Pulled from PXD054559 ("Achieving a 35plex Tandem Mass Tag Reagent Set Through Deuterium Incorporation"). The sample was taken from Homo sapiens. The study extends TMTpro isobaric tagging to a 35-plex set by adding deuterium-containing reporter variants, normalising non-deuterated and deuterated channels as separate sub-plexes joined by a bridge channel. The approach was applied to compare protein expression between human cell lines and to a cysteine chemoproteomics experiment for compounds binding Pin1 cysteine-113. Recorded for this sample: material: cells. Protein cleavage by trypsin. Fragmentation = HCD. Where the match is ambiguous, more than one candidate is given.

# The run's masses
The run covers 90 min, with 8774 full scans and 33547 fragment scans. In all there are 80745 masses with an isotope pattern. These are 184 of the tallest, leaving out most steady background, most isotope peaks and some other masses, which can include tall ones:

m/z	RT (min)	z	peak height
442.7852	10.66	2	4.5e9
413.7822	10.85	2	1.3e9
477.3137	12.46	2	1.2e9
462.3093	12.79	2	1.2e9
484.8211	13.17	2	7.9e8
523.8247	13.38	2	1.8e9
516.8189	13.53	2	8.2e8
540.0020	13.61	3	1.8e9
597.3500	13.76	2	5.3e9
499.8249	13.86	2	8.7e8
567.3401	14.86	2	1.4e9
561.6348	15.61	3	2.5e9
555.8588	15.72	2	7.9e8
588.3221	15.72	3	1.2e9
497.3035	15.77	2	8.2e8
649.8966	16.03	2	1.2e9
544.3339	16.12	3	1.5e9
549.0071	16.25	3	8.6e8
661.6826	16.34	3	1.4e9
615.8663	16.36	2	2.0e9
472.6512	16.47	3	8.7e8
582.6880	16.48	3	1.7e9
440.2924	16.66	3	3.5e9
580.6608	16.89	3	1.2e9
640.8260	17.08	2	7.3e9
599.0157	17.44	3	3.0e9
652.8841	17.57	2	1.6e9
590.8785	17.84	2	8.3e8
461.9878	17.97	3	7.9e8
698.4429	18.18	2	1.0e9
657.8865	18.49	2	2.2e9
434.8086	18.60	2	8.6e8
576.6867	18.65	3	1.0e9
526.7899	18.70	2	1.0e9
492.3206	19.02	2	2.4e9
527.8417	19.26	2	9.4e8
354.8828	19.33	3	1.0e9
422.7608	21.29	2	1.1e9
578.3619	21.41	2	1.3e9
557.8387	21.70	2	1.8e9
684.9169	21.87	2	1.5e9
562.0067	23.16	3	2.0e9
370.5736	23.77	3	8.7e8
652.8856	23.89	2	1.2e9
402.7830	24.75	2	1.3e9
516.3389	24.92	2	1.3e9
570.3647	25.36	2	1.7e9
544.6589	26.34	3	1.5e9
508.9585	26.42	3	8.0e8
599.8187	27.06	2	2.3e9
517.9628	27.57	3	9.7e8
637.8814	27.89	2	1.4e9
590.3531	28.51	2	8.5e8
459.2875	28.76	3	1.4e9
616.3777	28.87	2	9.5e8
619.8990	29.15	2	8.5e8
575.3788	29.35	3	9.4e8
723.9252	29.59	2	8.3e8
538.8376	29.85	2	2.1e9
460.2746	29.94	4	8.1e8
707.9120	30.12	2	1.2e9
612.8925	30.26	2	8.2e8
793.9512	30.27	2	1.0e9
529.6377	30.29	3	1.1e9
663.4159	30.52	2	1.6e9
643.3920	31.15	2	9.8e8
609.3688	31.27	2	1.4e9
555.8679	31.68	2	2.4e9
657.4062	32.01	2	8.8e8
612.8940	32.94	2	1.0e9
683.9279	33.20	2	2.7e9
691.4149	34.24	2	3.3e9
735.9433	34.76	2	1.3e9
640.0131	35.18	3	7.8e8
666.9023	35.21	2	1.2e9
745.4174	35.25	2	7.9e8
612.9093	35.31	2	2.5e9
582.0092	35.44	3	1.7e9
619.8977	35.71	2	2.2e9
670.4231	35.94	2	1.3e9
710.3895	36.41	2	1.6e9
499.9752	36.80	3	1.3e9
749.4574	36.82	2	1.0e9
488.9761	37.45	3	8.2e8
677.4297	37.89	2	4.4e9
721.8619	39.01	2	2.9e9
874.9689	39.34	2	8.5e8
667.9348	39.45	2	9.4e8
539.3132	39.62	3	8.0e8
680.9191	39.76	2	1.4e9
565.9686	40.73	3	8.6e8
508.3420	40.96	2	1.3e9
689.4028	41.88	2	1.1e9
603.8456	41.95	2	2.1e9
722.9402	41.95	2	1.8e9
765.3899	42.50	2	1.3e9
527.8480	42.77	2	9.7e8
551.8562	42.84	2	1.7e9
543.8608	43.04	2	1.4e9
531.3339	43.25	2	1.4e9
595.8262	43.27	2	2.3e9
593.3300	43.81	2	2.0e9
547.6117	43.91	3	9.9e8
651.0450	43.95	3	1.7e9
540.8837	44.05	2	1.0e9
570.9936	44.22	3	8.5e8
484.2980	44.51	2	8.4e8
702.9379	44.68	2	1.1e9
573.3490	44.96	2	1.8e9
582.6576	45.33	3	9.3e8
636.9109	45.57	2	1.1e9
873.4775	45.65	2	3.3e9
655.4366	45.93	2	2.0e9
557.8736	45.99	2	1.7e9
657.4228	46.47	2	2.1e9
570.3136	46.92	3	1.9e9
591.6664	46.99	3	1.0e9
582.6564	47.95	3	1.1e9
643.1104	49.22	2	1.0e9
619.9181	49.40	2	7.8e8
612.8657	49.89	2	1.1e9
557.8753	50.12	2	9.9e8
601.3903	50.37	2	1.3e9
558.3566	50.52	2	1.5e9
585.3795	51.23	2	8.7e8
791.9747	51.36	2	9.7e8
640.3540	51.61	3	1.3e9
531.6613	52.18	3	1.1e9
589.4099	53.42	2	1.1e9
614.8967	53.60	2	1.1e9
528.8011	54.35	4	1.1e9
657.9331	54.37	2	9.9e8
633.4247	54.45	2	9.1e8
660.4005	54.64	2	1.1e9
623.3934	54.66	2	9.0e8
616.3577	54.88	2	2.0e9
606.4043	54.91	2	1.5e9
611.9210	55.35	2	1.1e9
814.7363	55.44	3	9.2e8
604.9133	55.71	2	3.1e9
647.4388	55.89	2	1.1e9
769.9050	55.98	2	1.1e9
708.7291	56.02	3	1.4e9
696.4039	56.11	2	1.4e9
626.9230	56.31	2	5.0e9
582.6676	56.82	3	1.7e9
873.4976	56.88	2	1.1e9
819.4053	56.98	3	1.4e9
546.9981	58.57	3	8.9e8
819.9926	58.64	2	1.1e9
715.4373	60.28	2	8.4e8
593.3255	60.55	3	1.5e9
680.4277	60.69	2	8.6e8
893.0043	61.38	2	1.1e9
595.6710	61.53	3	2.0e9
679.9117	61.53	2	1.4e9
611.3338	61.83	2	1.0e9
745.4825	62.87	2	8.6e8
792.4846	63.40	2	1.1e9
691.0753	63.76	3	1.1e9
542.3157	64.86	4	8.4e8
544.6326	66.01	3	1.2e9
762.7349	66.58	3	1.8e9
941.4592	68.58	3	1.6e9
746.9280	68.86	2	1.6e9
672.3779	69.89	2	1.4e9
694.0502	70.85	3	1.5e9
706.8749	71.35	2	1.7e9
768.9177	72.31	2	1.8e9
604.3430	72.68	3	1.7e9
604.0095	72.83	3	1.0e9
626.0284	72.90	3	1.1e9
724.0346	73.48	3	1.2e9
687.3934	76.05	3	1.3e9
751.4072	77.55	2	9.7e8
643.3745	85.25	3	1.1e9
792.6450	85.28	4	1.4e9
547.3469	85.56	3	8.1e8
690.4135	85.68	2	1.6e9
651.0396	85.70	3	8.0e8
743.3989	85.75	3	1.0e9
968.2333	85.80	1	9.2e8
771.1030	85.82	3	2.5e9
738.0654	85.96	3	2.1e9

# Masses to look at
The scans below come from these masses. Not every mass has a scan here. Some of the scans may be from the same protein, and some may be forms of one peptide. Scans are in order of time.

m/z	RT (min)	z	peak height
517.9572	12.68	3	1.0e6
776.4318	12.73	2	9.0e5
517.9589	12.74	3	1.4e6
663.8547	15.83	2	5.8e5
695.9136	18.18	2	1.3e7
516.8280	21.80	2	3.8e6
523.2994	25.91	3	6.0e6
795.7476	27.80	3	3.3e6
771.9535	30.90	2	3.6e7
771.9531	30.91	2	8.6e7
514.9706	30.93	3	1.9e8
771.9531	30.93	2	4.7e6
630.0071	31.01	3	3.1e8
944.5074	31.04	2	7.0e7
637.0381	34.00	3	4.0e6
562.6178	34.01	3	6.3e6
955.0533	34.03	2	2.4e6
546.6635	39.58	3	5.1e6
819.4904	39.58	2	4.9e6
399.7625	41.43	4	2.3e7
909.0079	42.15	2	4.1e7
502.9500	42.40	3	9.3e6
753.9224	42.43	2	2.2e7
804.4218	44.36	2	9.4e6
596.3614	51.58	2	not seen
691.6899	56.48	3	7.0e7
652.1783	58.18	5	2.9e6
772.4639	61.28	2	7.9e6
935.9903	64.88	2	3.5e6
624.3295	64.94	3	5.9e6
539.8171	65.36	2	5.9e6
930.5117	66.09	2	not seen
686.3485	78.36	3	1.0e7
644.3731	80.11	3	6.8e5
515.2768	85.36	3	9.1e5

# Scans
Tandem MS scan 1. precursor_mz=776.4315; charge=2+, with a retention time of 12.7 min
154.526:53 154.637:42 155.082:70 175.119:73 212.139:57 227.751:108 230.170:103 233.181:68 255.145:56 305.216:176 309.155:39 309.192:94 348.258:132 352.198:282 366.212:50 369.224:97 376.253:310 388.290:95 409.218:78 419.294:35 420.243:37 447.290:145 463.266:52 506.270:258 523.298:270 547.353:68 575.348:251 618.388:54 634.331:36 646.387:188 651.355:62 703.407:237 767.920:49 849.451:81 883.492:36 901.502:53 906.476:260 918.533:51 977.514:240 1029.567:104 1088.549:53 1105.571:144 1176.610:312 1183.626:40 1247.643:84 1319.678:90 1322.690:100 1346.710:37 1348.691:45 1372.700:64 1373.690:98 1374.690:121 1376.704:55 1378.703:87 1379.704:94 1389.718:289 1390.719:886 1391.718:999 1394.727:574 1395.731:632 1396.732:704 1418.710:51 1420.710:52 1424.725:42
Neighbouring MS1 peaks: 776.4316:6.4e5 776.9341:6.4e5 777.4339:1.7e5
What it could be:
1. (+304.21)-AAQAGPTQPGPPR - confident, 99%
Source protein: PHD finger protein 23 (PHF23, Q9BUL5)
Fragment matches: 175.119 is y(1), 255.145 is y(2)-NH3, 305.216 is whole tag, 348.258 is a(1), 352.198 is y(3)-NH3, 369.224 is y(3), 376.253 is b(1), 409.218 is y(4)-NH3, 419.294 is a(2), 447.290 is b(2), 506.270 is y(5)-NH3, 523.298 is y(5), 547.353 is a(3), 575.348 is b(3), 618.388 is a(4), 634.331 is y(6)-NH3, 646.387 is b(4), 651.355 is y(6), 703.407 is b(5), 767.920 is prec-NH3^2, 849.451 is y(8), 883.492 is b(7)-H2O, 901.502 is b(7), 906.476 is y(9), 977.514 is y(10), 1029.567 is b(8), 1088.549 is y(11)-NH3, 1105.571 is y(11), 1176.610 is y(12), 1183.626 is b(10)

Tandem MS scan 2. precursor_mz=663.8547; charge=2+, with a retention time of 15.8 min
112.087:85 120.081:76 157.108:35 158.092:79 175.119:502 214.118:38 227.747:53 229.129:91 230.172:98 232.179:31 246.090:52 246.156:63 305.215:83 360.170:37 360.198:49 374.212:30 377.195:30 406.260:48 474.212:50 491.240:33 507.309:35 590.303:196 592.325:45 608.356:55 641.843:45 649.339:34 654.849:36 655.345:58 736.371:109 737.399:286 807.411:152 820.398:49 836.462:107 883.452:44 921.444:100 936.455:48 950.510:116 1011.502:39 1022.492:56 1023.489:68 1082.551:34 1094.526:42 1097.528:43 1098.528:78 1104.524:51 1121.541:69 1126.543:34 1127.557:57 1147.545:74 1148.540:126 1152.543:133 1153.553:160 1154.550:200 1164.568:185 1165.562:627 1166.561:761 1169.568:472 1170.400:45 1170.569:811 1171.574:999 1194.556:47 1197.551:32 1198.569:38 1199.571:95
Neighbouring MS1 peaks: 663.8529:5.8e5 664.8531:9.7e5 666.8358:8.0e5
What it could be:
1. (+304.21)-TTTEVNMAR - confident, 99%
Source protein: Prefoldin subunit 3 (VBP1, P61758)
Fragment matches: 112.087 is imm(R-NH3), 157.108 is y(1)-H2O, 158.092 is y(1)-NH3, 175.119 is y(1), 229.129 is y(2)-NH3, 246.156 is y(2), 305.215 is whole tag, 360.170 is y(3)-NH3, 377.195 is y(3), 406.260 is b(1), 474.212 is y(4)-NH3, 491.240 is y(4), 507.309 is b(2), 590.303 is y(5), 608.356 is b(3), 654.849 is prec-H2O^2, 655.345 is prec-NH3^2, 737.399 is b(4), 820.398 is y(7), 836.462 is b(5), 921.444 is y(8), 950.510 is b(6)

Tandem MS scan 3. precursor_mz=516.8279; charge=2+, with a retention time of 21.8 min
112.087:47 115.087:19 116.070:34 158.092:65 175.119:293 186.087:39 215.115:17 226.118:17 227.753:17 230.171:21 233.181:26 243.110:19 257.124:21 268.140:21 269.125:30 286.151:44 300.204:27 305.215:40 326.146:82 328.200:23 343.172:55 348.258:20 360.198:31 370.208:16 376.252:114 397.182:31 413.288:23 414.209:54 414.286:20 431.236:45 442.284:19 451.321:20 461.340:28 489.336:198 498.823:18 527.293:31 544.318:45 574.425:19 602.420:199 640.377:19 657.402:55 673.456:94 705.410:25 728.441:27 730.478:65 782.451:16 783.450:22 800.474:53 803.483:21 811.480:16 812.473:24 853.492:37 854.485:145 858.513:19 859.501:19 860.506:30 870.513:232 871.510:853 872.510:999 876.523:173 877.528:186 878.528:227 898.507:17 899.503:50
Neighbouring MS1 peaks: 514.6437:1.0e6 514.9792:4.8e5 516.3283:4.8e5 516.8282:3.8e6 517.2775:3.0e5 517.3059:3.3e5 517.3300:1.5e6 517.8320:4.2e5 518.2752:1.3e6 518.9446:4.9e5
What it could be:
1. (+304.21)-ALLAGQR - confident, 98%
Source protein: Nuclear factor NF-kappa-B p100 subunit (NFKB2, Q00653)
Fragment matches: 112.087 is imm(R-NH3), 158.092 is y(1)-NH3, 175.119 is y(1), 257.124 is internal AGQ, 286.151 is y(2)-NH3, 305.215 is whole tag, 343.172 is y(3)-NH3, 348.258 is a(1), 360.198 is y(3), 370.208 is internal LAGQ, 376.252 is b(1), 414.209 is y(4)-NH3, 431.236 is y(4), 461.340 is a(2), 489.336 is b(2), 527.293 is y(5)-NH3, 544.318 is y(5), 574.425 is a(3), 602.420 is b(3), 640.377 is y(6)-NH3, 657.402 is y(6), 673.456 is b(4), 730.478 is b(5)

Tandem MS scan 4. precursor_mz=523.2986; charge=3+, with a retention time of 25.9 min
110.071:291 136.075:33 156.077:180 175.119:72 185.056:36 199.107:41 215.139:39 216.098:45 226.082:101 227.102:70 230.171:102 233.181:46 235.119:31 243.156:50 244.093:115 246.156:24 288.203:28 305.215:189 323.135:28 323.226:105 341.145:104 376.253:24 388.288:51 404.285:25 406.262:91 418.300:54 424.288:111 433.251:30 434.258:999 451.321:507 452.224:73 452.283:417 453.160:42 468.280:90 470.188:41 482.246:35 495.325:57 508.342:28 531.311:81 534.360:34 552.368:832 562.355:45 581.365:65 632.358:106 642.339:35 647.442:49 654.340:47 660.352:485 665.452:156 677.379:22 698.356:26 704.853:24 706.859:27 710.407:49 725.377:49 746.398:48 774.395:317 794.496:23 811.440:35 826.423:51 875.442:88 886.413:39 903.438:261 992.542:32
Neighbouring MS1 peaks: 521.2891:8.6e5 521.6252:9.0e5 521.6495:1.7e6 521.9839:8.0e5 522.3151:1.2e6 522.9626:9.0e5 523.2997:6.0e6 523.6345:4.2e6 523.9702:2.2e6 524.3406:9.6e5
What it could be:
1. (+304.21)-EPENELTK(+304.21) - confident, 99%
Source protein: tRNA (32-2'-O)-methyltransferase regulator THADA (THADA, Q6YHU6)
Fragment matches: 199.107 is internal PE-CO, 215.139 is internal LT, 216.098 is internal EN-CO, 226.082 is internal EN-H2O, 227.102 is internal PE, 244.093 is internal EN, 305.215 is whole tag, 323.135 is internal PEN-H2O, 341.145 is internal PEN, 406.262 is a(1), 434.258 is b(1), 451.321 is y(1), 470.188 is internal PENE, 531.311 is b(2), 534.360 is y(2)-H2O, 552.368 is y(2), 632.358 is a(3), 642.339 is b(3)-H2O, 647.442 is y(3)-H2O, 660.352 is b(3), 665.452 is y(3), 746.398 is a(4), 774.395 is b(4), 794.496 is y(4), 875.442 is a(5), 886.413 is b(5)-NH3, 903.438 is b(5)

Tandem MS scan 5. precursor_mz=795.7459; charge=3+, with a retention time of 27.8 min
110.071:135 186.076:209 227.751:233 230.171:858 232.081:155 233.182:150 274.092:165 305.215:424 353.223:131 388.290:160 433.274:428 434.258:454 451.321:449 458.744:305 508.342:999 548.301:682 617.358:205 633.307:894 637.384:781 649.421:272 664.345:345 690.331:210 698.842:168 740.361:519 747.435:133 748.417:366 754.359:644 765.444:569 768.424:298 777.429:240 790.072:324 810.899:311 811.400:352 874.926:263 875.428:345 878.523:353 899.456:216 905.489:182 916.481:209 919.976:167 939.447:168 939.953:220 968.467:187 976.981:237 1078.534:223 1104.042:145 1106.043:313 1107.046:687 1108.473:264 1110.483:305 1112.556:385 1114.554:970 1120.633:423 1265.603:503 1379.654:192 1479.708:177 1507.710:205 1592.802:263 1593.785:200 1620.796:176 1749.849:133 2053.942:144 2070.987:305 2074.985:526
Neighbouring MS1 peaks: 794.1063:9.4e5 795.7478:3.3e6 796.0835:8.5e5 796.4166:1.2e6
What it could be:
1. (+304.21)-ENPRN(+0.98)FSDNQLQEGK(+304.21) - confident, 98%
Source protein: Transgelin-2 (TAGLN2, P37802)
Fragment matches: 305.215 is whole tag, 434.258 is b(1), 451.321 is y(1), 458.744 is b(5)^2, 508.342 is y(2), 548.301 is b(2), 617.358 is a(3), 633.307 is b(8)^2, 637.384 is y(3), 690.331 is b(9)^2, 747.435 is y(4)-H2O, 748.417 is y(4)-NH3, 754.359 is b(10)^2, 765.444 is y(4), 790.072 is prec-NH3^3, 810.899 is b(11)^2, 811.400 is b(11)^2 13C, 874.926 is b(12)^2, 875.428 is b(12)^2 13C, 878.523 is y(5), 899.456 is b(5)-NH3, 916.481 is b(5), 939.447 is b(13)^2, 939.953 is b(13)^2 13C, 1120.633 is y(7), 1265.603 is b(8), 1379.654 is b(9), 1479.708 is a(10), 1507.710 is b(10), 1592.802 is a(11), 1620.796 is b(11)

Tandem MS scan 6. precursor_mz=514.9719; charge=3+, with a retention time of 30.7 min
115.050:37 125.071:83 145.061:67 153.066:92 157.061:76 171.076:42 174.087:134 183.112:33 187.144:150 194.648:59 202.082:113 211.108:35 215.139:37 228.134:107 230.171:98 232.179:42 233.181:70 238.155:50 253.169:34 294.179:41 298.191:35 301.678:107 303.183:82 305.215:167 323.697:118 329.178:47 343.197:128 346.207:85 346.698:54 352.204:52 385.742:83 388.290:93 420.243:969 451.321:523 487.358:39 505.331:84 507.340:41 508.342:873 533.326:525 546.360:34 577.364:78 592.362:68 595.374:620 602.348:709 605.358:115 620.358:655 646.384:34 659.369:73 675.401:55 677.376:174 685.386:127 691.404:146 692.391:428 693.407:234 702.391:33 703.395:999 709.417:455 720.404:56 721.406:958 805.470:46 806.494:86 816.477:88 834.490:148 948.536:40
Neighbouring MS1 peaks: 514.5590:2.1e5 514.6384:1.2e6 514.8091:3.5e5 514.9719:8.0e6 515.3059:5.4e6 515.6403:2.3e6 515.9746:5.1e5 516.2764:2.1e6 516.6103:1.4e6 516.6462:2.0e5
What it could be:
1. (+304.21)-DISTLNSGK(+304.21) - confident, 99%
Source protein: Dolichyl-diphosphooligosaccharide--protein glycosyltransferase subunit 1 (RPN1, P04843)
Fragment matches: 145.061 is internal SG, 174.087 is internal NS-CO, 187.144 is internal TL-CO, 202.082 is internal NS, 215.139 is internal TL, 228.134 is internal LN, 298.191 is y(3)^2, 305.215 is whole tag, 346.207 is y(4)-H2O^2, 346.698 is y(4)-NH3^2, 420.243 is b(1), 451.321 is y(1), 505.331 is a(2), 508.342 is y(2), 533.326 is b(2), 577.364 is y(3)-H2O, 592.362 is a(3), 595.374 is y(3), 602.348 is b(3)-H2O, 620.358 is b(3), 691.404 is y(4)-H2O, 692.391 is y(4)-NH3, 693.407 is a(4), 703.395 is b(4)-H2O, 709.417 is y(4), 721.406 is b(4), 805.470 is y(5)-NH3, 806.494 is a(5), 816.477 is b(5)-H2O, 834.490 is b(5), 948.536 is b(6)

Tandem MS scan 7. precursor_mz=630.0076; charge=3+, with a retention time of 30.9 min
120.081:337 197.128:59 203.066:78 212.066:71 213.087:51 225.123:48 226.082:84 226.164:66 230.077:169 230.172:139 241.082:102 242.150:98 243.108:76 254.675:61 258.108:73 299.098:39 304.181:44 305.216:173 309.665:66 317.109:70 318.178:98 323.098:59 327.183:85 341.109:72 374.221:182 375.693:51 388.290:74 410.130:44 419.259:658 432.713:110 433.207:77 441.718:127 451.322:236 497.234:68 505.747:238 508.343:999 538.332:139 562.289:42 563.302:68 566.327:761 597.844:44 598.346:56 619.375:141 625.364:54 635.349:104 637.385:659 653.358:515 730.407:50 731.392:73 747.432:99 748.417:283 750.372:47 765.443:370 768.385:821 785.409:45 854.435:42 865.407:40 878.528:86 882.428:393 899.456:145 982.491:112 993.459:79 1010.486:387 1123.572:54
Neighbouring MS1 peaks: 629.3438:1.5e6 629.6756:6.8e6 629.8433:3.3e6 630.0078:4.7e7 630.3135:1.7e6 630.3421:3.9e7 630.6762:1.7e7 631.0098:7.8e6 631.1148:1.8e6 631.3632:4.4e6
Against scan 5, this peptide measures about 497.21 Da lighter. The peaks in common include that scan's y(1), y(2), y(3), y(4) and y(5). Moved by the same mass: scan 5's b(5) to 419.259 (b(1) here), b(8) to 768.385 (b(4) here), b(9) to 882.428 (b(5) here), b(10) to 1010.486 (b(6) here), b(11) to 1123.572 (b(7) here).
What it could be:
1. (+304.21)-NFSDNQLQEGK(+304.21) - confident, 99%
Source protein: Transgelin-2 (TAGLN2, P37802)
Fragment matches: 120.081 is imm(F), 203.066 is internal SD, 226.164 is y(1)^2, 230.077 is internal DN, 242.150 is internal QL, 243.108 is internal NQ, 254.675 is y(2)^2, 258.108 is internal QE, 299.098 is internal SDN-H2O, 305.216 is whole tag, 317.109 is internal SDN, 374.221 is y(4)-H2O^2, 419.259 is b(1), 451.322 is y(1), 508.343 is y(2), 538.332 is a(2), 566.327 is b(2), 619.375 is y(3)-H2O, 625.364 is a(3), 635.349 is b(3)-H2O, 637.385 is y(3), 653.358 is b(3), 747.432 is y(4)-H2O, 748.417 is y(4)-NH3, 750.372 is b(4)-H2O, 765.443 is y(4), 768.385 is b(4), 854.435 is a(5), 865.407 is b(5)-NH3, 878.528 is y(5), 882.428 is b(5), 982.491 is a(6), 993.459 is b(6)-NH3, 1010.486 is b(6), 1123.572 is b(7)

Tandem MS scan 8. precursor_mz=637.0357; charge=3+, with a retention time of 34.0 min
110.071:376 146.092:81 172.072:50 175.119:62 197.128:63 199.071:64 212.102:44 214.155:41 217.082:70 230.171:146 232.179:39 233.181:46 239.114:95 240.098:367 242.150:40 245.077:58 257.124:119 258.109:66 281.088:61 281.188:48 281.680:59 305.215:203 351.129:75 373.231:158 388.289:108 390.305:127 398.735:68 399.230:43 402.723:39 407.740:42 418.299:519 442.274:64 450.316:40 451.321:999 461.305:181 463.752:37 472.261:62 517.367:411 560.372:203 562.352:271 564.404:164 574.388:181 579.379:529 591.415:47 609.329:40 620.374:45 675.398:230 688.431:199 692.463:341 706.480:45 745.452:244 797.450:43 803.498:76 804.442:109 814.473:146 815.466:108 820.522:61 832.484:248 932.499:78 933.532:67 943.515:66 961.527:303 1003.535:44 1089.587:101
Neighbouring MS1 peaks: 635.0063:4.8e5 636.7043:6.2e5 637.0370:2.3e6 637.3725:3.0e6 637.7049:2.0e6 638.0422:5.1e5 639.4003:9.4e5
What it could be:
1. (+304.21)-IVGNGSEQQLQK(+304.21) - confident, 99%
Source protein: Rab GTPase-activating protein 1 (RABGAP1, Q9Y3P9)
Fragment matches: 172.072 is internal GN, 199.071 is internal SE-H2O, 214.155 is internal QL-CO, 217.082 is internal SE, 240.098 is internal EQ-H2O, 242.150 is internal QL, 257.124 is internal QQ, 258.109 is internal EQ, 281.680 is y(2)-NH3^2, 305.215 is whole tag, 390.305 is a(1), 418.299 is b(1), 451.321 is y(1), 517.367 is b(2), 562.352 is y(2)-NH3, 574.388 is b(3), 579.379 is y(2), 688.431 is b(4), 692.463 is y(3), 745.452 is b(5), 803.498 is y(4)-NH3, 814.473 is b(6)-H2O, 815.466 is b(6)-NH3, 820.522 is y(4), 832.484 is b(6), 933.532 is a(7), 943.515 is b(7)-H2O, 961.527 is b(7), 1089.587 is b(8)

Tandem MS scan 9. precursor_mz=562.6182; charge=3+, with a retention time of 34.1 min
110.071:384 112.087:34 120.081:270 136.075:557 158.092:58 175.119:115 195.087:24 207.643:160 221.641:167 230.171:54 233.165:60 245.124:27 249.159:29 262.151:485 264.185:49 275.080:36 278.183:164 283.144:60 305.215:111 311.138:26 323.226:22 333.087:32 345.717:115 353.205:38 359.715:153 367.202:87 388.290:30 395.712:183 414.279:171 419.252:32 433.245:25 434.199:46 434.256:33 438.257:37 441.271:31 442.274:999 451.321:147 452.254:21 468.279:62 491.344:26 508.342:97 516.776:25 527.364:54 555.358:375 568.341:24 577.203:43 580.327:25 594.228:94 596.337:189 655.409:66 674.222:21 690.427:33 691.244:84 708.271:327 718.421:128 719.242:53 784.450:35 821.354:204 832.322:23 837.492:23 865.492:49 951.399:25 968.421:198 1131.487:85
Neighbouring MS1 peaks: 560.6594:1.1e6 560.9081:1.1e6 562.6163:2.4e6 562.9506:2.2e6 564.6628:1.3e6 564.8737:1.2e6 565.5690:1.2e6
What it could be:
1. (+304.21)-HIYFINC(+57.02)GDSR - confident, 99%
Source protein: Protein phosphatase 1B (PPM1B, O75688)
Fragment matches: 110.071 is imm(H), 112.087 is imm(R-NH3), 120.081 is imm(F), 136.075 is imm(Y), 158.092 is y(1)-NH3, 175.119 is y(1), 221.641 is b(1)^2, 245.124 is y(2)-NH3, 262.151 is y(2), 275.080 is internal NC(+57.02), 278.183 is b(2)^2, 283.144 is internal YF-CO, 305.215 is whole tag, 311.138 is internal YF, 333.087 is internal C(+57.02)GD, 359.715 is b(3)^2, 414.279 is a(1), 433.245 is b(4)^2, 434.199 is y(4), 442.274 is b(1), 527.364 is a(2), 555.358 is b(2), 577.203 is y(5)-NH3, 594.228 is y(5), 690.427 is a(3), 691.244 is y(6)-NH3, 708.271 is y(6), 718.421 is b(3), 821.354 is y(7), 837.492 is a(4), 865.492 is b(4), 951.399 is y(8)-NH3, 968.421 is y(8), 1131.487 is y(9)

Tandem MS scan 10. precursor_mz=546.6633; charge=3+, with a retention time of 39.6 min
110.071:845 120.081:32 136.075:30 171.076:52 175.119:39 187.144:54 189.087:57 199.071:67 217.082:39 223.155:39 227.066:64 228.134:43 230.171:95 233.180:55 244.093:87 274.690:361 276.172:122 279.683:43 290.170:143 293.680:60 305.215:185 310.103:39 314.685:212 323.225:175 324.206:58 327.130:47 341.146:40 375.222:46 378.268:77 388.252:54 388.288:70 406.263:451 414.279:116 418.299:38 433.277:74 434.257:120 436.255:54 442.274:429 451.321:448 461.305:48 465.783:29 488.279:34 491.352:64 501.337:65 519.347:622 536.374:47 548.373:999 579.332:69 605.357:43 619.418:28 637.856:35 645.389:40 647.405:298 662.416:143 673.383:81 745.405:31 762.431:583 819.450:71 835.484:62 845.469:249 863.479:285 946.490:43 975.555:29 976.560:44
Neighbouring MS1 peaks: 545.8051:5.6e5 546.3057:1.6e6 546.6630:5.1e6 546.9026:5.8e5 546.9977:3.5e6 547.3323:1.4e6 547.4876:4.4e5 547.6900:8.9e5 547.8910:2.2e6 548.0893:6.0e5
What it could be:
1. (+304.21)-TIQDTLNPK(+304.21) - confident, 99%
Source protein: Intersectin-1 (ITSN1, Q15811) (or a close relative)
Fragment matches: 189.087 is internal DT-CO, 199.071 is internal DT-H2O, 217.082 is internal DT, 228.134 is internal LN, 244.093 is internal QD, 274.690 is y(2)^2, 305.215 is whole tag, 378.268 is a(1), 388.252 is y(4)^2, 406.263 is b(1), 451.321 is y(1), 491.352 is a(2), 501.337 is b(2)-H2O, 519.347 is b(2), 548.373 is y(2), 645.389 is y(3)-NH3, 647.405 is b(3), 662.416 is y(3), 745.405 is b(4)-NH3, 762.431 is b(4), 835.484 is a(5), 845.469 is b(5)-H2O, 863.479 is b(5), 976.560 is b(6)

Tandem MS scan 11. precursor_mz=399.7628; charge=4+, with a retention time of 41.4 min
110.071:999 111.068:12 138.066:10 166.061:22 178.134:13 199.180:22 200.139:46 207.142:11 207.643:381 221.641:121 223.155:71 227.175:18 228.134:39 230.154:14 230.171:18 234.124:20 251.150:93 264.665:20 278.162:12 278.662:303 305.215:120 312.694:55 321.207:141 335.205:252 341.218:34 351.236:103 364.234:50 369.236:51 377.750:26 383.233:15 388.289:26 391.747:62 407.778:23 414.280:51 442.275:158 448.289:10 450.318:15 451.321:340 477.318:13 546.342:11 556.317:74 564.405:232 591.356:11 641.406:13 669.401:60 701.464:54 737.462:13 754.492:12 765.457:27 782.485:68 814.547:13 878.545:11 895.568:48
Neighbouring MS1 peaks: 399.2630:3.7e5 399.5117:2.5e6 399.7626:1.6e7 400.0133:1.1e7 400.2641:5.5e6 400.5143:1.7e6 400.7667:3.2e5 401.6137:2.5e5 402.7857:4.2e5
What it could be:
1. (+304.21)-HNLLLHLK(+304.21) - confident, 99%
Source protein: Endoribonuclease LACTB2 (LACTB2, Q53H82)
Fragment matches: 110.071 is imm(H), 199.180 is internal LL-CO, 200.139 is internal NL-CO, 221.641 is b(1)^2, 223.155 is internal LH-CO, 227.175 is internal LL, 228.134 is internal NL, 251.150 is internal LH, 278.662 is b(2)^2, 305.215 is whole tag, 335.205 is b(3)^2, 341.218 is internal NLL, 351.236 is y(3)^2, 364.234 is internal LLH, 383.233 is b(4)-NH3^2, 391.747 is b(4)^2, 407.778 is y(4)^2, 414.280 is a(1), 442.275 is b(1), 448.289 is b(5)^2, 451.321 is y(1), 477.318 is internal LLLH, 556.317 is b(2), 564.405 is y(2), 641.406 is a(3), 669.401 is b(3), 701.464 is y(3), 754.492 is a(4), 765.457 is b(4)-NH3, 782.485 is b(4), 814.547 is y(4), 878.545 is b(5)-NH3, 895.568 is b(5)

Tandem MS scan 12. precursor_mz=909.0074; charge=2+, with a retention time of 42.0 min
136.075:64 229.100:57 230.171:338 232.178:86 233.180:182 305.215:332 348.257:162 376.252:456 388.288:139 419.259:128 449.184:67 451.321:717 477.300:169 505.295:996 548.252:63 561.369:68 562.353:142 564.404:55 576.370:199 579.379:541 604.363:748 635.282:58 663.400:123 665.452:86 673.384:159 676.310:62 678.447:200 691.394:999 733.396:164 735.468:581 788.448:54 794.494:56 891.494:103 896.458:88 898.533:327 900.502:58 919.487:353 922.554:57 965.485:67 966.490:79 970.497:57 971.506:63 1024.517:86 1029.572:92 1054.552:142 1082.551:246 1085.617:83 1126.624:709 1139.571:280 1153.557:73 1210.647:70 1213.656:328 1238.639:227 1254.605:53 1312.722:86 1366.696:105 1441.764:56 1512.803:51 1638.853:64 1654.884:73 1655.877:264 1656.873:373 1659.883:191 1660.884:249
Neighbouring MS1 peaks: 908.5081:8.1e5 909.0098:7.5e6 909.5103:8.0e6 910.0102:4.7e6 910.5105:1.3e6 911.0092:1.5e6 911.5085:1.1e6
What it could be:
1. (+304.21)-AEVSPMYGVQK(+304.21) - confident, 99%
Source protein: Growth hormone-inducible transmembrane protein (GHITM, Q9H3K2)
Fragment matches: 136.075 is imm(Y), 229.100 is internal PM, 305.215 is whole tag, 348.257 is a(1), 376.252 is b(1), 449.184 is internal PMYG, 451.321 is y(1), 477.300 is a(2), 505.295 is b(2), 548.252 is internal PMYGV, 561.369 is y(2)-H2O, 562.353 is y(2)-NH3, 576.370 is a(3), 579.379 is y(2), 604.363 is b(3), 663.400 is a(4), 673.384 is b(4)-H2O, 676.310 is internal PMYGVQ, 678.447 is y(3), 691.394 is b(4), 735.468 is y(4), 788.448 is b(5), 891.494 is a(6), 898.533 is y(5), 900.502 is prec-NH3^2, 919.487 is b(6), 1029.572 is y(6), 1054.552 is a(7), 1082.551 is b(7), 1126.624 is y(7), 1139.571 is b(8), 1210.647 is a(9), 1213.656 is y(8), 1238.639 is b(9), 1312.722 is y(9), 1366.696 is b(10), 1441.764 is y(10)

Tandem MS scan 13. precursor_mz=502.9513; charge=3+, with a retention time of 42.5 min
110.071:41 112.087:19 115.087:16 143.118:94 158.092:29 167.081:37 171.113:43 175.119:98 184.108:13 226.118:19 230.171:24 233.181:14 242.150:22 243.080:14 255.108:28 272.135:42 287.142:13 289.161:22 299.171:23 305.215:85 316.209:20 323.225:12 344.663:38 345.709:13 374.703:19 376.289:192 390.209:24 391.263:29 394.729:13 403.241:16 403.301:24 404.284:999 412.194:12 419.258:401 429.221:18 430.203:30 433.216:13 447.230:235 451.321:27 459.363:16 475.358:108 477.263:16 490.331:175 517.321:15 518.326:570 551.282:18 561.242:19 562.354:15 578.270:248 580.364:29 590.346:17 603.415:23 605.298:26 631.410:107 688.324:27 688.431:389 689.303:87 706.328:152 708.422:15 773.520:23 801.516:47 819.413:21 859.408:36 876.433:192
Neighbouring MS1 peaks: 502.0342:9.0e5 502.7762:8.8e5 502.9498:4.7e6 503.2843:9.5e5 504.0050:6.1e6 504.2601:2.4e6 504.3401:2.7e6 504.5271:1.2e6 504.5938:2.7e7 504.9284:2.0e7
What it could be:
1. (+304.21)-NVIGLQMGTNR - confident, 99%
Source protein: Transgelin-2 (TAGLN2, P37802)
Fragment matches: 112.087 is imm(R-NH3), 143.118 is internal IG-CO, 158.092 is y(1)-NH3, 171.113 is internal IG, 175.119 is y(1), 242.150 is internal LQ, 272.135 is y(2)-NH3, 289.161 is y(2), 299.171 is internal GLQ, 305.215 is whole tag, 344.663 is y(6)-H2O^2, 390.209 is y(3), 391.263 is a(1), 419.258 is b(1), 429.221 is y(4)-H2O, 430.203 is y(4)-NH3, 447.230 is y(4), 490.331 is a(2), 518.326 is b(2), 561.242 is y(5)-NH3, 578.270 is y(5), 603.415 is a(3), 631.410 is b(3), 688.324 is y(6)-H2O, 688.431 is b(4), 689.303 is y(6)-NH3, 706.328 is y(6), 773.520 is a(5), 801.516 is b(5), 819.413 is y(7), 859.408 is y(8)-NH3, 876.433 is y(8)

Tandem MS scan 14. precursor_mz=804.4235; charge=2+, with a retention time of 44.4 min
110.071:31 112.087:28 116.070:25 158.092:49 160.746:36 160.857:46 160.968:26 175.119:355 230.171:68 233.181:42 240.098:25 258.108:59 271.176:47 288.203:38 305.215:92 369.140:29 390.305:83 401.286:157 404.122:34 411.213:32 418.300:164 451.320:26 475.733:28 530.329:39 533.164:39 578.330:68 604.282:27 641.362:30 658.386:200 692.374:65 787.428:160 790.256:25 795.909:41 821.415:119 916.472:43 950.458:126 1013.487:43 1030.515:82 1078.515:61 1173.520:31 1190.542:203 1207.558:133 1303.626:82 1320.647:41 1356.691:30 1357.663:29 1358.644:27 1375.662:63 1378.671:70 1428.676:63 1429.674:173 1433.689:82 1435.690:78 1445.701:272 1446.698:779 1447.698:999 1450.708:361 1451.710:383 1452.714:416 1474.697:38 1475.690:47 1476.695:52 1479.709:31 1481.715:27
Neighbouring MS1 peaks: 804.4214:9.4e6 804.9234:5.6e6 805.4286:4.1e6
What it could be:
1. (+304.21)-LC(+57.02)NEEQELLR - confident, 99%
Source protein: Cell division cycle protein 16 homolog (CDC16, Q13042)
Fragment matches: 112.087 is imm(R-NH3), 158.092 is y(1)-NH3, 175.119 is y(1), 271.176 is y(2)-NH3, 288.203 is y(2), 305.215 is whole tag, 390.305 is a(1), 401.286 is y(3), 404.122 is internal C(+57.02)NE, 418.300 is b(1), 530.329 is y(4), 533.164 is internal C(+57.02)NEE, 578.330 is b(2), 641.362 is y(5)-NH3, 658.386 is y(5), 692.374 is b(3), 787.428 is y(6), 795.909 is prec-NH3^2, 821.415 is b(4), 916.472 is y(7), 950.458 is b(5), 1013.487 is y(8)-NH3, 1030.515 is y(8), 1078.515 is b(6), 1173.520 is y(9)-NH3, 1190.542 is y(9), 1207.558 is b(7), 1303.626 is b(8)-NH3, 1320.647 is b(8)

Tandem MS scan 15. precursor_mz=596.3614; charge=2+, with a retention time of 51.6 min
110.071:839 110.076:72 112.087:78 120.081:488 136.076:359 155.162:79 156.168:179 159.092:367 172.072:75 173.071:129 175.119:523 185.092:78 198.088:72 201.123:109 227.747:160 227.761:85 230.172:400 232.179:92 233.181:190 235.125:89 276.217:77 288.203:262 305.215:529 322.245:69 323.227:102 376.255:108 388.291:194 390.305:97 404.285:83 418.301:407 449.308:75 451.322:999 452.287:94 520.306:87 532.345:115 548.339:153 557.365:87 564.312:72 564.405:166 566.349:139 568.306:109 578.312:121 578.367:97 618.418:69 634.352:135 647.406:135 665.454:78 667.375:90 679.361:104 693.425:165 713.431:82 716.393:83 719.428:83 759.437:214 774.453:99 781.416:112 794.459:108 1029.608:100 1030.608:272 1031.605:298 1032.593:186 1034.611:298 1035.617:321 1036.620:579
What it could be: none found

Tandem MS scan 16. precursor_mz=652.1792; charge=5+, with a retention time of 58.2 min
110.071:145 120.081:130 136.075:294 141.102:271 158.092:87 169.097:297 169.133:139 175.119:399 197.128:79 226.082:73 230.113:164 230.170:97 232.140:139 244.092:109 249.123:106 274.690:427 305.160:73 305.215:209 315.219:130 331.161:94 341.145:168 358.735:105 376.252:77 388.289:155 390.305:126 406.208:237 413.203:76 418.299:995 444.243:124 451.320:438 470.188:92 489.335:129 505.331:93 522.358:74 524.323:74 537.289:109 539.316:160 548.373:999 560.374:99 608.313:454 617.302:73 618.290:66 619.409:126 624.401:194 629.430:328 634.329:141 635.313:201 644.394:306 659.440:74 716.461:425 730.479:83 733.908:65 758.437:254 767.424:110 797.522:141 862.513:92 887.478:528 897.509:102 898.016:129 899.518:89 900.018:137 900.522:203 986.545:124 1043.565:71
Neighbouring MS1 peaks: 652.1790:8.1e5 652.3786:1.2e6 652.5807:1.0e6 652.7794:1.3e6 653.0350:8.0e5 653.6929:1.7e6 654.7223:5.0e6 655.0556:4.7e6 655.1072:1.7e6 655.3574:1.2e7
What it could be:
1. (+304.21)-IPENEVPAPVK(+304.21)PVTDSTSAPAPK(+304.21) - fairly confident, 90%
Source protein: Intersectin-1 (ITSN1, Q15811)
Fragment matches: 274.690 is y(2)^2, 305.215 is whole tag, 341.145 is internal PEN, 358.735 is y(4)^2, 390.305 is a(1), 413.203 is internal PVTD, 418.299 is b(1), 451.320 is y(1), 470.188 is internal PENE, 548.373 is y(2), 619.409 is y(3), 629.430 is internal PVK(+304.21), 644.394 is b(3), 716.461 is y(4), 730.479 is internal K(+304.21)PVT, 758.437 is b(4), 797.522 is internal PAPVK(+304.21), 887.478 is b(5), 986.545 is b(6)

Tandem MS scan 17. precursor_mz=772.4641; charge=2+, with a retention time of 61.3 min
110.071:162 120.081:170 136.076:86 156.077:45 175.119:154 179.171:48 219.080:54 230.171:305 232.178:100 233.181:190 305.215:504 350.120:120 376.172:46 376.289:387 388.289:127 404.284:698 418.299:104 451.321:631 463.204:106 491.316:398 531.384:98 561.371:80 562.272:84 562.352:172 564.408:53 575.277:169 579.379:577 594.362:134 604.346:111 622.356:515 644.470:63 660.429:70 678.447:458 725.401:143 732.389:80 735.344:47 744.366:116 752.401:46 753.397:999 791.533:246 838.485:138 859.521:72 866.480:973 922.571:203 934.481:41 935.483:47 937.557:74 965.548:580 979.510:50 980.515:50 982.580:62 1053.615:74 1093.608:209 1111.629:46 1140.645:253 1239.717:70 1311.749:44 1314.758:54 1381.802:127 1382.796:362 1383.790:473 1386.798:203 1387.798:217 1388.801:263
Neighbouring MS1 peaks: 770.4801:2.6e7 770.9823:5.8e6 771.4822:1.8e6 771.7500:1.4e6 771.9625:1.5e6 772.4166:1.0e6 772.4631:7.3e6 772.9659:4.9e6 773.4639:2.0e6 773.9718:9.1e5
What it could be:
1. (+304.21)-VSMMLVQK(+304.21) - confident, 99%
Source protein: tRNA (32-2'-O)-methyltransferase regulator THADA (THADA, Q6YHU6)
Fragment matches: 219.080 is internal SM, 305.215 is whole tag, 350.120 is internal SMM, 376.172 is internal MML, 376.289 is a(1), 404.284 is b(1), 451.321 is y(1), 463.204 is internal SMML, 491.316 is b(2), 561.371 is y(2)-H2O, 562.352 is y(2)-NH3, 579.379 is y(2), 594.362 is a(3), 604.346 is b(3)-H2O, 622.356 is b(3), 678.447 is y(3), 725.401 is a(4), 753.397 is b(4), 791.533 is y(4), 838.485 is a(5), 866.480 is b(5), 922.571 is y(5), 937.557 is a(6), 965.548 is b(6), 1053.615 is y(6), 1093.608 is b(7), 1140.645 is y(7)

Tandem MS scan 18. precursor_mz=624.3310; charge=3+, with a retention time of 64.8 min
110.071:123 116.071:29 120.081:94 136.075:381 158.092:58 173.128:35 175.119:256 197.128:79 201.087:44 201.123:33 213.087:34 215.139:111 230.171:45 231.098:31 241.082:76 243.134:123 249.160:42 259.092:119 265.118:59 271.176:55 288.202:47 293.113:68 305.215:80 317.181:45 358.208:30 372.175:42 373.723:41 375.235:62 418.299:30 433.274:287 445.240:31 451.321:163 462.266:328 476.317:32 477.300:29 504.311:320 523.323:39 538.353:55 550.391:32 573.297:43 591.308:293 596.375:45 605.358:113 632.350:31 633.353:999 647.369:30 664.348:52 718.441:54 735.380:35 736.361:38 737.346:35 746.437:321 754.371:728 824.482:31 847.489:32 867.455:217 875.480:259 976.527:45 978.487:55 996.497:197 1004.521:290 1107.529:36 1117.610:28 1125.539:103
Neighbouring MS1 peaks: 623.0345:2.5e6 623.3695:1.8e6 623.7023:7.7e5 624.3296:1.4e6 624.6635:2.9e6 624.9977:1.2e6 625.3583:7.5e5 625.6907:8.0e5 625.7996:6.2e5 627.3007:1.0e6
What it could be:
1. (+304.21)-QAELEEIYESSIR - confident, 99%
Source protein: Adhesion G protein-coupled receptor E5 (ADGRE5, P48960)
Fragment matches: 136.075 is imm(Y), 158.092 is y(1)-NH3, 173.128 is internal SI-CO, 175.119 is y(1), 201.087 is internal AE, 201.123 is internal SI, 215.139 is internal EL-CO, 231.098 is internal EE-CO, 241.082 is internal EE-H2O, 243.134 is internal EL, 259.092 is internal EE, 265.118 is internal YE-CO, 271.176 is y(2)-NH3, 288.202 is y(2), 293.113 is internal YE, 305.215 is whole tag, 358.208 is y(3)-NH3, 372.175 is internal ELE, 375.235 is y(3), 433.274 is b(1), 445.240 is y(4)-NH3, 462.266 is y(4), 476.317 is a(2), 504.311 is b(2), 573.297 is y(5)-H2O, 591.308 is y(5), 605.358 is a(3), 633.353 is b(3), 718.441 is a(4), 736.361 is y(6)-H2O, 737.346 is y(6)-NH3, 746.437 is b(4), 754.371 is y(6), 847.489 is a(5), 867.455 is y(7), 875.480 is b(5), 976.527 is a(6), 978.487 is y(8)-H2O, 996.497 is y(8), 1004.521 is b(6), 1107.529 is y(9)-H2O, 1117.610 is b(7), 1125.539 is y(9)

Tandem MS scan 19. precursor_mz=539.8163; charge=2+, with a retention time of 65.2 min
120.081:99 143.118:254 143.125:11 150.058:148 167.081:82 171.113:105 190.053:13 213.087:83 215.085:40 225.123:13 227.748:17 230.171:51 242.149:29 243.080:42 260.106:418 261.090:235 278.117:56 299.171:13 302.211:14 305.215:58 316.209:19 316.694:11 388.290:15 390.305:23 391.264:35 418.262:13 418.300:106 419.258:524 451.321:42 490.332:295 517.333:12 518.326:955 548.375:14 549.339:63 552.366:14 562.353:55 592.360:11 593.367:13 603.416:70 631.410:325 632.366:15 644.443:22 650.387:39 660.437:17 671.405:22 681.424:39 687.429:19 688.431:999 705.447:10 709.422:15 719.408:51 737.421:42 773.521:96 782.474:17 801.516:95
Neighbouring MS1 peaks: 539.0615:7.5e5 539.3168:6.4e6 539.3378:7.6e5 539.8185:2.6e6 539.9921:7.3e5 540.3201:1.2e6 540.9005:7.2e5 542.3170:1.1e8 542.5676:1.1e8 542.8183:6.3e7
Compared with scan 13, this peptide measures about 428.21 Da lighter. Shared peaks include scan 13's b(1), b(2), b(3), b(4) and b(5). Moved by the same mass: scan 13's y(5) to 150.058 (y(1) here), y(6) to 278.117 (y(2) here).
What it could be:
1. (+304.21)-NVIGLQM - confident, 99%
Source protein: Transgelin-2 (TAGLN2, P37802) (or a close relative)
Fragment matches: 143.118 is internal IG-CO, 150.058 is y(1), 171.113 is internal IG, 242.149 is internal LQ, 260.106 is y(2)-H2O, 261.090 is y(2)-NH3, 278.117 is y(2), 299.171 is internal GLQ, 305.215 is whole tag, 391.264 is a(1), 419.258 is b(1), 490.332 is a(2), 518.326 is b(2), 603.416 is a(3), 631.410 is b(3), 660.437 is a(4), 671.405 is b(4)-NH3, 688.431 is b(4), 773.521 is a(5), 801.516 is b(5)

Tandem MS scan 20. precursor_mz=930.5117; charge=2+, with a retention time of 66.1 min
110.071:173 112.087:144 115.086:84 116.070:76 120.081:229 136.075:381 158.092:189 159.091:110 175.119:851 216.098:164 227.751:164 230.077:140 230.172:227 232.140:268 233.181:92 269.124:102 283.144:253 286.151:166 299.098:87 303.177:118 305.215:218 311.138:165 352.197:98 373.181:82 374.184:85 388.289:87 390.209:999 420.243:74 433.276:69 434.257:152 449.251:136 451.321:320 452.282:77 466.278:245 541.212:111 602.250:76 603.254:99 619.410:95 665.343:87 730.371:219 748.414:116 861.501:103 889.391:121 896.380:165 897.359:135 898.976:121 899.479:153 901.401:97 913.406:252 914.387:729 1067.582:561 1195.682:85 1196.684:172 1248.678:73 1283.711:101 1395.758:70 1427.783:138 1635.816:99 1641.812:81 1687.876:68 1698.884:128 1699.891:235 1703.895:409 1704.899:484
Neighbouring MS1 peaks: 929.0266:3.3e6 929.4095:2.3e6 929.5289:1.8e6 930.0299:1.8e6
What it could be:
1. (+304.21)-EGSSPALSTLFPPPR - fairly confident, 90%
Source protein: Solute carrier family 12 member 9 (SLC12A9, Q9BXP2)
Fragment matches: 112.087 is imm(R-NH3), 120.081 is imm(F), 158.092 is y(1)-NH3, 175.119 is y(1), 305.215 is whole tag, 352.197 is y(3)-NH3, 434.257 is b(1), 449.251 is y(4)-NH3, 466.278 is y(4), 665.343 is b(4), 1195.682 is y(11)

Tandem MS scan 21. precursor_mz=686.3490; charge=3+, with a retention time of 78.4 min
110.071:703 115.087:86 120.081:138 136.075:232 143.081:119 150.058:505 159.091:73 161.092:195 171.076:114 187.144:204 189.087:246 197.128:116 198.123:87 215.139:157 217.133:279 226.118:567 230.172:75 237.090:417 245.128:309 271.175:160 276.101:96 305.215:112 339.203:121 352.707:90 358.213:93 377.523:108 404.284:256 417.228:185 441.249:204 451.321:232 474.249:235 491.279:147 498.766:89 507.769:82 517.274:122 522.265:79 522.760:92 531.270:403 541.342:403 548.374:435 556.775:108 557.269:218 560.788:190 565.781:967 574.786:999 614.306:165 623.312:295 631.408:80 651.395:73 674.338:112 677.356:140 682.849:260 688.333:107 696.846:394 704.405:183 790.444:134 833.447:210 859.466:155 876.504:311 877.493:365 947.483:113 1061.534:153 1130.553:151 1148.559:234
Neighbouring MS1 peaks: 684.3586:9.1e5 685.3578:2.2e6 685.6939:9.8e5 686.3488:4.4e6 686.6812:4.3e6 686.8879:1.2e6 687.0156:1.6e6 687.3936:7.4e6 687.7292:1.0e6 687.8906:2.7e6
What it could be:
1. (+304.21)-VHYENNSPFLTITSM - confident, 99%
Source protein: Dolichyl-diphosphooligosaccharide--protein glycosyltransferase subunit 1 (RPN1, P04843)
Fragment matches: 110.071 is imm(H), 120.081 is imm(F), 136.075 is imm(Y), 150.058 is y(1), 161.092 is internal TS-CO, 171.076 is internal TS-H2O, 187.144 is internal LT-CO, 189.087 is internal TS, 197.128 is internal LT-H2O, 215.139 is internal LT, 217.133 is internal PF-CO, 237.090 is y(2), 245.128 is internal PF, 271.175 is b(2)^2, 305.215 is whole tag, 352.707 is b(3)^2, 358.213 is internal PFL, 404.284 is b(1), 417.228 is b(4)^2, 474.249 is b(5)^2, 522.265 is b(6)-H2O^2, 522.760 is b(6)-NH3^2, 531.270 is b(6)^2, 541.342 is b(2), 565.781 is b(7)-H2O^2, 574.786 is b(7)^2, 614.306 is b(8)-H2O^2, 623.312 is b(8)^2, 688.333 is b(9)-NH3^2, 696.846 is b(9)^2, 704.405 is b(3), 833.447 is b(4), 947.483 is b(5), 1061.534 is b(6), 1130.553 is b(7)-H2O, 1148.559 is b(7)

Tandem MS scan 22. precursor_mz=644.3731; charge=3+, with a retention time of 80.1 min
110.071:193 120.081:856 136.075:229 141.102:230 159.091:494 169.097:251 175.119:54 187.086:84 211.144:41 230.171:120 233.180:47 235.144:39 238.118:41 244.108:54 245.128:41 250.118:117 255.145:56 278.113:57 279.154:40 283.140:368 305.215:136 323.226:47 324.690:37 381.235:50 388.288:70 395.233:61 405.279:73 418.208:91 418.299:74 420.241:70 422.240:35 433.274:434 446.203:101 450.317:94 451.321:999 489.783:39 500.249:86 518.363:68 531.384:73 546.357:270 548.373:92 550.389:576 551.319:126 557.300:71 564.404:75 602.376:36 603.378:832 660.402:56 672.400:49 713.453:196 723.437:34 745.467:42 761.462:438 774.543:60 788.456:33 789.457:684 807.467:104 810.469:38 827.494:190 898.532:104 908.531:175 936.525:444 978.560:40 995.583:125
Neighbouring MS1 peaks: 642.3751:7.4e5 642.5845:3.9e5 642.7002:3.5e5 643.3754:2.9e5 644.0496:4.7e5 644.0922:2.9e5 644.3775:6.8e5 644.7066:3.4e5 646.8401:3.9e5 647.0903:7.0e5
What it could be:
1. (+304.21)-QIGWFPANYVK(+304.21) - confident, 99%
Source protein: Intersectin-1 (ITSN1, Q15811)
Fragment matches: 120.081 is imm(F), 136.075 is imm(Y), 141.102 is internal PA-CO, 159.091 is imm(W), 169.097 is internal PA, 244.108 is internal GW, 245.128 is internal FP, 250.118 is internal NY-CO, 278.113 is internal NY, 283.140 is internal PAN, 305.215 is whole tag, 405.279 is a(1), 433.274 is b(1), 446.203 is internal PANY, 451.321 is y(1), 489.783 is y(6)-NH3^2, 518.363 is a(2), 546.357 is b(2), 550.389 is y(2), 603.378 is b(3), 713.453 is y(3), 761.462 is a(4), 789.457 is b(4), 810.469 is y(4)-NH3, 827.494 is y(4), 898.532 is y(5), 908.531 is a(5), 936.525 is b(5), 978.560 is y(6)-NH3, 995.583 is y(6)

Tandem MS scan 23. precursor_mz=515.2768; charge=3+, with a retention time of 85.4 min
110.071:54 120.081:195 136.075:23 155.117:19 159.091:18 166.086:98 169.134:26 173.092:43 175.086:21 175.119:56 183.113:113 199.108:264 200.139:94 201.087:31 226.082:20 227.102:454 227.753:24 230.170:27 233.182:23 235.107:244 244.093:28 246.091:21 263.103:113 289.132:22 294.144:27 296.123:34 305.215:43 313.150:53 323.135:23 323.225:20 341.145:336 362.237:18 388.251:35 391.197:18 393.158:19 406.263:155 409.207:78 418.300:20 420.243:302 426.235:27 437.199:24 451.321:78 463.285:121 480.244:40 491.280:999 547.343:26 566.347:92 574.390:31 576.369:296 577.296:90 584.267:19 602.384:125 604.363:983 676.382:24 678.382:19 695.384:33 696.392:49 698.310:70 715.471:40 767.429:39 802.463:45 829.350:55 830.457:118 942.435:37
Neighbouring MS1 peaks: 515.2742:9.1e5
What it could be:
1. (+304.21)-TPVLMNFMMR - confident, 99%
Source protein: Growth hormone-inducible transmembrane protein (GHITM, Q9H3K2)
Fragment matches: 120.081 is imm(F), 175.119 is y(1), 289.132 is y(2)-NH3, 305.215 is whole tag, 341.145 is y(5)-NH3^2, 406.263 is b(1), 437.199 is y(3), 574.390 is a(3), 584.267 is y(4), 602.384 is b(3), 698.310 is y(5), 715.471 is b(4), 829.350 is y(6), 942.435 is y(7)

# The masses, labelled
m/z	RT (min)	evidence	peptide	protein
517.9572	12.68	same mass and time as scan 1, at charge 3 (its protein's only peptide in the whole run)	(+304.21)-AAQAGPTQPGPPR	PHF23 (rests on one peptide)
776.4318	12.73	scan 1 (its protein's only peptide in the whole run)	(+304.21)-AAQAGPTQPGPPR	PHF23 (rests on one peptide)
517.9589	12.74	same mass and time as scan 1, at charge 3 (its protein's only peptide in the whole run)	(+304.21)-AAQAGPTQPGPPR	PHF23 (rests on one peptide)
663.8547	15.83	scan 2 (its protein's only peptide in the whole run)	(+304.21)-TTTEVNMAR	VBP1 (rests on one peptide)
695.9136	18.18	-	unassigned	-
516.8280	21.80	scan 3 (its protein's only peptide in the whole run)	(+304.21)-ALLAGQR	NFKB2 (rests on one peptide)
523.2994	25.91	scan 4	(+304.21)-EPENELTK(+304.21)	THADA
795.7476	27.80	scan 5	(+304.21)-ENPRN(+0.98)FSDNQLQEGK(+304.21)	TAGLN2
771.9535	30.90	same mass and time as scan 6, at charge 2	(+304.21)-DISTLNSGK(+304.21)	RPN1
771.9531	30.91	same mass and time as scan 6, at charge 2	(+304.21)-DISTLNSGK(+304.21)	RPN1
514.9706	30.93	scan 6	(+304.21)-DISTLNSGK(+304.21)	RPN1
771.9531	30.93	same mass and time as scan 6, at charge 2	(+304.21)-DISTLNSGK(+304.21)	RPN1
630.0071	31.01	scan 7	(+304.21)-NFSDNQLQEGK(+304.21)	TAGLN2
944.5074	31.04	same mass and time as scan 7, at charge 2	(+304.21)-NFSDNQLQEGK(+304.21)	TAGLN2
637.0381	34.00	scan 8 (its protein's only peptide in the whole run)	(+304.21)-IVGNGSEQQLQK(+304.21)	RABGAP1 (rests on one peptide)
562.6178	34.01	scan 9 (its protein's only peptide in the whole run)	(+304.21)-HIYFINC(+57.02)GDSR	PPM1B (rests on one peptide)
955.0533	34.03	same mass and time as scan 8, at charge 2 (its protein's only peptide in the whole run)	(+304.21)-IVGNGSEQQLQK(+304.21)	RABGAP1 (rests on one peptide)
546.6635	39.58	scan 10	(+304.21)-TIQDTLNPK(+304.21)	ITSN1 (or a close relative)
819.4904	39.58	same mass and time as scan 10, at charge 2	(+304.21)-TIQDTLNPK(+304.21)	ITSN1 (or a close relative)
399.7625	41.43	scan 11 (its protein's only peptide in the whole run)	(+304.21)-HNLLLHLK(+304.21)	LACTB2 (rests on one peptide)
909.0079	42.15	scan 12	(+304.21)-AEVSPMYGVQK(+304.21)	GHITM
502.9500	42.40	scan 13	(+304.21)-NVIGLQMGTNR	TAGLN2
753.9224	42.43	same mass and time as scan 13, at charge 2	(+304.21)-NVIGLQMGTNR	TAGLN2
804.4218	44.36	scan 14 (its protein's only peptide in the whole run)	(+304.21)-LC(+57.02)NEEQELLR	CDC16 (rests on one peptide)
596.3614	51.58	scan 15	unassigned	-
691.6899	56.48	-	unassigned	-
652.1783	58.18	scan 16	(+304.21)-IPENEVPAPVK(+304.21)PVTDSTSAPAPK(+304.21)	ITSN1
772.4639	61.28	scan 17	(+304.21)-VSMMLVQK(+304.21)	THADA
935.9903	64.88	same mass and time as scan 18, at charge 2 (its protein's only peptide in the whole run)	(+304.21)-QAELEEIYESSIR	ADGRE5 (rests on one peptide)
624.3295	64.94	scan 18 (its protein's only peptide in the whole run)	(+304.21)-QAELEEIYESSIR	ADGRE5 (rests on one peptide)
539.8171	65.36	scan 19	(+304.21)-NVIGLQM	TAGLN2 (or a close relative)
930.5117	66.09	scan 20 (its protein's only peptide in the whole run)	(+304.21)-EGSSPALSTLFPPPR	SLC12A9 (rests on one peptide)
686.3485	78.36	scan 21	(+304.21)-VHYENNSPFLTITSM	RPN1
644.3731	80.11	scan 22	(+304.21)-QIGWFPANYVK(+304.21)	ITSN1
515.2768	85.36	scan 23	(+304.21)-TPVLMNFMMR	GHITM

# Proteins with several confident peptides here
- Scans 4 and 17: 2 peptides of tRNA (32-2'-O)-methyltransferase regulator THADA (THADA, Q6YHU6). These scans cover residues 200-207 and 711-718 of its 1953 residues.
- Scans 5, 7, 13 and 19: 4 peptides of Transgelin-2 (TAGLN2, P37802). These scans cover residues 157-182 of its 199 residues. 1 of the peptides could also come from a close relative.
- Scans 6 and 21: 2 peptides of Dolichyl-diphosphooligosaccharide--protein glycosyltransferase subunit 1 (RPN1, P04843). These scans cover residues 216-230 and 508-516 of its 607 residues.
- Scans 10, 16 and 22: 3 peptides of Intersectin-1 (ITSN1, Q15811). These scans cover residues 804-826, 1124-1134 and 1634-1642 of its 1721 residues. 1 of the peptides could also come from a close relative.
- Scans 12 and 23: 2 peptides of Growth hormone-inducible transmembrane protein (GHITM, Q9H3K2). These scans cover residues 148-157 and 302-312 of its 345 residues.